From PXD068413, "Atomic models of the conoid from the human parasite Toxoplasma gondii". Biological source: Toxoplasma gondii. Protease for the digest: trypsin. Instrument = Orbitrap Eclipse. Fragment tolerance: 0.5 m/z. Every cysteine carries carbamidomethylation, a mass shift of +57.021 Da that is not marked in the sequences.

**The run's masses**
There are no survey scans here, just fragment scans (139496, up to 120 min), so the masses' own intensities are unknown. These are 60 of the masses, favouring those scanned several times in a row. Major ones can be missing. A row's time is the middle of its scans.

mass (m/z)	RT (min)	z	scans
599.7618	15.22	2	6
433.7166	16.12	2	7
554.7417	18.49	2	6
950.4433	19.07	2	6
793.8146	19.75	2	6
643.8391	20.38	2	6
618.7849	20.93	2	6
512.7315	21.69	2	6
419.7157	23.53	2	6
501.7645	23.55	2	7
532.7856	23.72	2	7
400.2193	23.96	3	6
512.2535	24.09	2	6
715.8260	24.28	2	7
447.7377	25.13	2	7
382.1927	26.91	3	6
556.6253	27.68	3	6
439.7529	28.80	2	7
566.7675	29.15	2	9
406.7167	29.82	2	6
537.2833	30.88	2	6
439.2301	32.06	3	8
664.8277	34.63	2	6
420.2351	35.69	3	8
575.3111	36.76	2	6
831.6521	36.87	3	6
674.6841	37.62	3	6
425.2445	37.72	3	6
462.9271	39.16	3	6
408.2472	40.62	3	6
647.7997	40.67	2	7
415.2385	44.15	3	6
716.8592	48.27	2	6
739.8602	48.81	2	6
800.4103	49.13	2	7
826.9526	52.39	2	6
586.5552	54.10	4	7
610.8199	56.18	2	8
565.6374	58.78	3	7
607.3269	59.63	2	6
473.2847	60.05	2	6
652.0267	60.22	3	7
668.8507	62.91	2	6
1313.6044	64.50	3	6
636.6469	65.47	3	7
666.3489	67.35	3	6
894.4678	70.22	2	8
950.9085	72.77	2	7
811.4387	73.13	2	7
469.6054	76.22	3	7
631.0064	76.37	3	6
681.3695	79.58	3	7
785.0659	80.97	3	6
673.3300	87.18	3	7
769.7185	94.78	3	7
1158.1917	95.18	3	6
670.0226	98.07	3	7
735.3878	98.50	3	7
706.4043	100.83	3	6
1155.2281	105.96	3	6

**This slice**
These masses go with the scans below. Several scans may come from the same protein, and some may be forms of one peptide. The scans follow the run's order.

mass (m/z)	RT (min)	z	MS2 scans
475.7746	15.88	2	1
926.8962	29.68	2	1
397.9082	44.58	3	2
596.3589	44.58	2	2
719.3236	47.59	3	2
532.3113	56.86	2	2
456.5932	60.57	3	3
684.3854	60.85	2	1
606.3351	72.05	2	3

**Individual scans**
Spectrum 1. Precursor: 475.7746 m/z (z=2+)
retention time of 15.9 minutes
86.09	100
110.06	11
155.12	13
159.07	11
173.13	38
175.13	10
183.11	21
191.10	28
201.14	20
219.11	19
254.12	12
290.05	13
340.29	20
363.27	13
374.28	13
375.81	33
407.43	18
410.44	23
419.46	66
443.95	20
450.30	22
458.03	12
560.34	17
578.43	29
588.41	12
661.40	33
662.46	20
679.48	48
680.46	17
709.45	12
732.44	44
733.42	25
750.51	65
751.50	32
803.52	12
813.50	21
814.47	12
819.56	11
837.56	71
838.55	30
Assignment: LSATQFRK
Reliability: 0.90
Competing matches: none in contention
Protein: Uncharacterized protein (TGME49_246720, A0A125YIW9)
Explained peaks: 450.30 [y3]; 578.43 [y4]; 290.05 [y4^2]; 679.48 [y5]; 340.29 [y5^2]; 750.51 [y6]; 375.81 [y6^2]; 837.56 [y7]; 419.46 [y7^2]; 201.14 [b2]; 819.56 [y7-H2O]; 410.44 [y7-H2O^2]; 183.11 [b2-H2O]; 173.13 [a2]; 680.46 [y5 isotope]; 751.50 [y6 isotope]; 838.55 [y7 isotope]

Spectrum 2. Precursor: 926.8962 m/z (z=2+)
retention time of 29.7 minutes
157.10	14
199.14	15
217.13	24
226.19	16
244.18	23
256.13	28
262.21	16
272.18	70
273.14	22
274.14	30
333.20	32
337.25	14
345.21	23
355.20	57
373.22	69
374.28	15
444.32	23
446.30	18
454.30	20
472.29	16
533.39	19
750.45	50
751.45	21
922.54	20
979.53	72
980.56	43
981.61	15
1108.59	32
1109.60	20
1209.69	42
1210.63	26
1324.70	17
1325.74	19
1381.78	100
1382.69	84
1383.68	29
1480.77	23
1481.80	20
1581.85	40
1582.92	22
Assignment: VGSEVGDTEGGDGCSLADK
Reliability: 0.99
Competing matches: none in contention
Protein: Uncharacterized protein (TGME49_246720, A0A125YIW9)
Explained peaks: 262.21 [y2]; 333.20 [y3]; 446.30 [y4]; 533.39 [y5]; 750.45 [y7]; 922.54 [y9]; 979.53 [y10]; 1108.59 [y11]; 1209.69 [y12]; 1324.70 [y13]; 1381.78 [y14]; 1480.77 [y15]; 157.10 [b2]; 244.18 [b3]; 373.22 [b4]; 472.29 [b5]; 226.19 [b3-H2O]; 355.20 [b4-H2O]; 454.30 [b5-H2O]; 345.21 [a4]; 444.32 [a5]; 374.28 [b4 isotope]; 751.45 [y7 isotope]; 980.56 [y10 isotope]; 1109.60 [y11 isotope]; 1210.63 [y12 isotope]; 1382.69 [y14 isotope]; 1481.80 [y15 isotope]

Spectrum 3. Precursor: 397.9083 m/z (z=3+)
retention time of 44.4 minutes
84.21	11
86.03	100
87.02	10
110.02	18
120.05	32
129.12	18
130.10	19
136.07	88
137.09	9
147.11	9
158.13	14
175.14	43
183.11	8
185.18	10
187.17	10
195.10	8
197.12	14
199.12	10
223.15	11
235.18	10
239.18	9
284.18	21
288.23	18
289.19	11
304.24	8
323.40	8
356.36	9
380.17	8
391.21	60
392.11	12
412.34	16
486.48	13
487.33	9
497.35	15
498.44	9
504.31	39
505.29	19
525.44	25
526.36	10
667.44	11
Assignment: KLVALYLSER
Reliability: 0.99
Competing matches: none in contention
Protein: Uncharacterized protein (TGME49_246720, A0A125YIW9)
Explained peaks: 175.14 [y1]; 304.24 [y2]; 391.21 [y3]; 504.31 [y4]; 667.44 [y5]; 412.34 [b4]; 525.44 [b5]; 158.13 [y1-NH3]; 86.03 [imm L/I]; 136.07 [imm Y]; 392.11 [y3 isotope]; 526.36 [b5 isotope]

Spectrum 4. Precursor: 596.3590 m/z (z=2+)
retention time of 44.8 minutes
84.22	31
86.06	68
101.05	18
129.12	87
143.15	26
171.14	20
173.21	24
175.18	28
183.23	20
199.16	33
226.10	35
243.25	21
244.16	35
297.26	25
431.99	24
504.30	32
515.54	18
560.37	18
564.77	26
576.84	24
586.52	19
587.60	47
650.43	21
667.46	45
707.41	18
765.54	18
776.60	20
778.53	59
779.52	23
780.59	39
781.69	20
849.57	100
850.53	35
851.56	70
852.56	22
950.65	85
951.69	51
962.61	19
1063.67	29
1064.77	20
Same neutral mass as scan 3, in a different charge state and at about the same time. Shared peaks include that scan's y1, y4 and y5.
Assignment: KLVALYLSER
Reliability: 0.99
Competing matches: none in contention
Protein: Uncharacterized protein (TGME49_246720, A0A125YIW9)
Explained peaks: 175.18 [y1]; 504.30 [y4]; 667.46 [y5]; 780.59 [y6]; 851.56 [y7]; 950.65 [y8]; 1063.67 [y9]; 650.43 [y5-NH3]; 101.05 [a1]; 587.60 [prec-H2O^2]; 86.06 [imm L/I]; 781.69 [y6 isotope]; 852.56 [y7 isotope]; 951.69 [y8 isotope]; 1064.77 [y9 isotope]

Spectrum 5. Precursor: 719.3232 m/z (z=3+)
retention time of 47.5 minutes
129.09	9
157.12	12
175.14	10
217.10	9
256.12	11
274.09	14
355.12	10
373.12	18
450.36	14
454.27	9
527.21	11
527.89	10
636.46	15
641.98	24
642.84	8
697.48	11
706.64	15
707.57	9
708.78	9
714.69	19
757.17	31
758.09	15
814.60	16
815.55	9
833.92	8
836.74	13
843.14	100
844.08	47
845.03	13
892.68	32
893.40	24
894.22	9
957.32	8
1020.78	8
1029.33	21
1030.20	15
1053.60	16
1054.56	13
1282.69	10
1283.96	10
Against scan 2, this peptide measures about 303.17 Da heavier. The peaks in common include that scan's b2. Shifted by that mass: that scan's y3 to 636.46 (y5 here), y7 to 1053.60 (y9 here), y10 to 1282.69 (y12 here).
Assignment: VGSEVGDTEGGDGCSLADKFR
Reliability: 0.99
Competing matches: none in contention
Protein: Uncharacterized protein (TGME49_246720, A0A125YIW9)
Explained peaks: 175.14 [y1]; 450.36 [y3]; 636.46 [y5]; 1053.60 [y9]; 1282.69 [y12]; 641.98 [y12^2]; 706.64 [y13^2]; 757.17 [y14^2]; 814.60 [y15^2]; 843.14 [y16^2]; 892.68 [y17^2]; 957.32 [y18^2]; 1029.33 [y20^2]; 157.12 [b2]; 697.48 [y13-H2O^2]; 833.92 [y16-H2O^2]; 454.27 [b5-H2O]; 129.09 [a2]; 1054.56 [y9 isotope]

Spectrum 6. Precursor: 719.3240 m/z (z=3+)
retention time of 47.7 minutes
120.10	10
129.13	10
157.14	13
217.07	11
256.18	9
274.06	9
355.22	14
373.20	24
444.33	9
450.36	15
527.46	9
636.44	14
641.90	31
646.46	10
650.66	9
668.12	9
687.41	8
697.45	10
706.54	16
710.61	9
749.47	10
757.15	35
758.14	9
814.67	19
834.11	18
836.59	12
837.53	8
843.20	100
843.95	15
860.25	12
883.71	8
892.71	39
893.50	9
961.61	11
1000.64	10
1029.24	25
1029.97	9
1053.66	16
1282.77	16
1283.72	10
Same precursor as scan 5 and at about the same time. The peaks in common include that scan's y12, y12^2, y13^2, y14^2, y15^2, y16^2, y17^2 and y20^2.
Assignment: VGSEVGDTEGGDGCSLADKFR
Reliability: 0.99
Competing matches: none in contention
Protein: Uncharacterized protein (TGME49_246720, A0A125YIW9)
Explained peaks: 450.36 [y3]; 636.44 [y5]; 749.47 [y6]; 836.59 [y7]; 1053.66 [y9]; 527.46 [y9^2]; 1282.77 [y12]; 641.90 [y12^2]; 706.54 [y13^2]; 757.15 [y14^2]; 814.67 [y15^2]; 843.20 [y16^2]; 892.71 [y17^2]; 1000.64 [y19^2]; 1029.24 [y20^2]; 157.14 [b2]; 373.20 [b4]; 697.45 [y13-H2O^2]; 834.11 [y16-H2O^2]; 883.71 [y17-H2O^2]; 355.22 [b4-H2O]; 129.13 [a2]; 444.33 [a5]; 120.10 [imm F]; 837.53 [y7 isotope]; 1283.72 [y12 isotope]

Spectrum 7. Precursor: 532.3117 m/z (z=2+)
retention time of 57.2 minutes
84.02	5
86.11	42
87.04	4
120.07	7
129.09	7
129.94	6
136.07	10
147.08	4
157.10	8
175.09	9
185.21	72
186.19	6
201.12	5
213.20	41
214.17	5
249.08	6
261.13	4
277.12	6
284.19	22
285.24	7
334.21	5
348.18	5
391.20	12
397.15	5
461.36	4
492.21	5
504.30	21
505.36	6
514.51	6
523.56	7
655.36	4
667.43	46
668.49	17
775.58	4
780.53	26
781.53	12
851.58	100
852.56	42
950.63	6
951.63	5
Compared with scan 3, the neutral mass is about 128.09 Da lighter. Shared peaks include that scan's y1, y3, y4 and y5. Shifted by that mass: that scan's b4 to 284.19 (b3 here).
Assignment: LVALYLSER
Reliability: 0.99
Competing matches: none in contention
Protein: Uncharacterized protein (TGME49_246720, A0A125YIW9)
Explained peaks: 175.09 [y1]; 391.20 [y3]; 504.30 [y4]; 667.43 [y5]; 334.21 [y5^2]; 780.53 [y6]; 851.58 [y7]; 950.63 [y8]; 213.20 [b2]; 284.19 [b3]; 157.10 [y1-H2O]; 655.36 [b6-H2O]; 185.21 [a2]; 523.56 [prec-H2O^2]; 136.07 [imm Y]; 505.36 [y4 isotope]; 668.49 [y5 isotope]; 781.53 [y6 isotope]; 852.56 [y7 isotope]

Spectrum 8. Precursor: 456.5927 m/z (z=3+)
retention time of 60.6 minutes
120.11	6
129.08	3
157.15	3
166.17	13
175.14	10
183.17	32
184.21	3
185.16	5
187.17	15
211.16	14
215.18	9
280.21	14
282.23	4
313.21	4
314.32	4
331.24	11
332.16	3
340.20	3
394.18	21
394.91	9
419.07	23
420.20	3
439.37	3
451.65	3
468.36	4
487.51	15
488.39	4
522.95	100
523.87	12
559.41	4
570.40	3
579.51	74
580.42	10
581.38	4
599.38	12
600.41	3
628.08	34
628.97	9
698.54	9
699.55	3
Assignment: LPLAADLDLDRR
Reliability: 0.99
Competing matches: none in contention
Protein: Uncharacterized protein (TGME49_246720, A0A125YIW9)
Explained peaks: 175.14 [y1]; 331.24 [y2]; 166.17 [y2^2]; 559.41 [y4]; 280.21 [y4^2]; 394.18 [y6^2]; 451.65 [y7^2]; 487.51 [y8^2]; 522.95 [y9^2]; 579.51 [y10^2]; 628.08 [y11^2]; 419.07 [y11^3]; 211.16 [b2]; 581.38 [b6]; 157.15 [y1-H2O]; 313.21 [y2-H2O]; 570.40 [y10-H2O^2]; 282.23 [b6-H2O^2]; 183.17 [a2]

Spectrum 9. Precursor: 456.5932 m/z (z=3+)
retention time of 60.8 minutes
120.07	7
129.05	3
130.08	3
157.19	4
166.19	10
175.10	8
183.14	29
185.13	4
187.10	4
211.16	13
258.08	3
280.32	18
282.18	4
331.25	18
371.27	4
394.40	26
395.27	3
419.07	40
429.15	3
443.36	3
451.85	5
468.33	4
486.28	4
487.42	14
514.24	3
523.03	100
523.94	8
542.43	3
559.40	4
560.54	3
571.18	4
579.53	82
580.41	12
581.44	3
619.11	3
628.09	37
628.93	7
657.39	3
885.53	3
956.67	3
The same precursor as scan 8 and at about the same time. Shared peaks include that scan's y4^2, y6^2, y7^2, y8^2, y9^2, y10^2, y11^2 and y11^3.
Assignment: LPLAADLDLDRR
Reliability: 0.99
Competing matches: none in contention
Protein: Uncharacterized protein (TGME49_246720, A0A125YIW9)
Explained peaks: 175.10 [y1]; 331.25 [y2]; 166.19 [y2^2]; 559.40 [y4]; 280.32 [y4^2]; 394.40 [y6^2]; 451.85 [y7^2]; 487.42 [y8^2]; 523.03 [y9^2]; 579.53 [y10^2]; 628.09 [y11^2]; 419.07 [y11^3]; 211.16 [b2]; 429.15 [y3-NH3]; 657.39 [y5-NH3]; 282.18 [b6-H2O^2]; 183.14 [a2]

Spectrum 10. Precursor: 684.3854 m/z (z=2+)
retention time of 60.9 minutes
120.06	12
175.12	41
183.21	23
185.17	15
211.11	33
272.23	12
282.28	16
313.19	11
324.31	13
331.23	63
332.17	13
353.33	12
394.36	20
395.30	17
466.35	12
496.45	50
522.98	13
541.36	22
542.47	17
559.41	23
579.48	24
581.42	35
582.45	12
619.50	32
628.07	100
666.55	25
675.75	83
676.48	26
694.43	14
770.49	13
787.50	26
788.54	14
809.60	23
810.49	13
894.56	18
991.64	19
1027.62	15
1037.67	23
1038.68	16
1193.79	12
The same neutral mass as scan 8, in a different charge state and at about the same time. The peaks in common include scan 8's b6, y1, y2, y4, y6^2, y9^2, y10^2 and y11^2.
Assignment: LPLAADLDLDRR
Reliability: 0.99
Competing matches: none in contention
Protein: Uncharacterized protein (TGME49_246720, A0A125YIW9)
Explained peaks: 175.12 [y1]; 331.23 [y2]; 559.41 [y4]; 787.50 [y6]; 394.36 [y6^2]; 522.98 [y9^2]; 579.48 [y10^2]; 628.07 [y11^2]; 211.11 [b2]; 324.31 [b3]; 395.30 [b4]; 466.35 [b5]; 581.42 [b6]; 694.43 [b7]; 809.60 [b8]; 1037.67 [b10]; 1193.79 [b11]; 313.19 [y2-H2O]; 541.36 [y4-H2O]; 770.49 [y6-NH3]; 1027.62 [y9-NH3]; 676.48 [b7-H2O]; 183.21 [a2]; 894.56 [a9]; 675.75 [prec-H2O^2]; 582.45 [b6 isotope]; 788.54 [y6 isotope]; 810.49 [b8 isotope]; 1038.68 [b10 isotope]

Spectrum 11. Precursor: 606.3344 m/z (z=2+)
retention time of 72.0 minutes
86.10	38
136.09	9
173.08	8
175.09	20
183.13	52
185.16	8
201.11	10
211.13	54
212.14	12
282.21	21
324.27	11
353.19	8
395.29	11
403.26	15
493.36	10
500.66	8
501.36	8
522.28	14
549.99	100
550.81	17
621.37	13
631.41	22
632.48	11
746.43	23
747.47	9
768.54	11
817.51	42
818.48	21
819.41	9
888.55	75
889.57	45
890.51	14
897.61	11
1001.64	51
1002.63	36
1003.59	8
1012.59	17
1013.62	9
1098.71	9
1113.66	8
Compared with scan 10, the neutral mass is about 156.10 Da lighter. The peaks in common include scan 10's b2, b3, b4 and y1. Moved by the same mass, divided by the ion's charge: scan 10's y4 to 403.26 (y3 here), y6 to 631.41 (y5 here), y11^2 to 549.99 (y10^2 here).
Assignment: LPLAADLDLDR
Reliability: 0.99
Competing matches: none in contention
Protein: Uncharacterized protein (TGME49_246720, A0A125YIW9)
Explained peaks: 175.09 [y1]; 403.26 [y3]; 631.41 [y5]; 746.43 [y6]; 817.51 [y7]; 888.55 [y8]; 1001.64 [y9]; 1098.71 [y10]; 549.99 [y10^2]; 211.13 [b2]; 324.27 [b3]; 395.29 [b4]; 183.13 [a2]; 632.48 [y5 isotope]; 747.47 [y6 isotope]; 818.48 [y7 isotope]; 889.57 [y8 isotope]; 1002.63 [y9 isotope]

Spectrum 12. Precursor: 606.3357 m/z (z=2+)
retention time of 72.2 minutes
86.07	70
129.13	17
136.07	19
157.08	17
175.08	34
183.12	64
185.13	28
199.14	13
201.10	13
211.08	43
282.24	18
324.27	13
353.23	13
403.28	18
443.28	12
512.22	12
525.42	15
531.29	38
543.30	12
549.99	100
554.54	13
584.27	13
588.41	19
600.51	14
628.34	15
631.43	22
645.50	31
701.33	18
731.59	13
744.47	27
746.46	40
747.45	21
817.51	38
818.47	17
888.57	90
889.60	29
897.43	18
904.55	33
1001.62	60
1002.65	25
Same precursor as scan 11 and at about the same time. Shared peaks include that scan's y1, y3, y5, y6, y7, y8, y9 and y10^2.
Assignment: LPLAADLDLDR
Reliability: 0.99
Competing matches: none in contention
Protein: Uncharacterized protein (TGME49_246720, A0A125YIW9)
Explained peaks: 175.08 [y1]; 403.28 [y3]; 631.43 [y5]; 746.46 [y6]; 817.51 [y7]; 888.57 [y8]; 1001.62 [y9]; 549.99 [y10^2]; 211.08 [b2]; 324.27 [b3]; 904.55 [b9-H2O]; 183.12 [a2]; 747.45 [y6 isotope]; 818.47 [y7 isotope]; 889.60 [y8 isotope]; 1002.65 [y9 isotope]

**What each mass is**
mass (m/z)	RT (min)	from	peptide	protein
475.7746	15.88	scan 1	LSATQFRK	Uncharacterized protein (A0A125YIW9)
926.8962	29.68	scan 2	VGSEVGDTEGGDGCSLADK	Uncharacterized protein (A0A125YIW9)
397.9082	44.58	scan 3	KLVALYLSER	Uncharacterized protein (A0A125YIW9)
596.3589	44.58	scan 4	KLVALYLSER	Uncharacterized protein (A0A125YIW9)
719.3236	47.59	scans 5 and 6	VGSEVGDTEGGDGCSLADKFR	Uncharacterized protein (A0A125YIW9)
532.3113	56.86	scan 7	LVALYLSER	Uncharacterized protein (A0A125YIW9)
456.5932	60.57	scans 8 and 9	LPLAADLDLDRR	Uncharacterized protein (A0A125YIW9)
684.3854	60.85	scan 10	LPLAADLDLDRR	Uncharacterized protein (A0A125YIW9)
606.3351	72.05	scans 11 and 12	LPLAADLDLDR	Uncharacterized protein (A0A125YIW9)

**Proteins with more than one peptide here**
- Scans 1, 2, 3, 4, 5, 6, 7, 8, 9, 10, 11 and 12: 7 peptides of Uncharacterized protein (TGME49_246720, A0A125YIW9). These scans cover residues 283-315 and 319-336 of its 502 residues.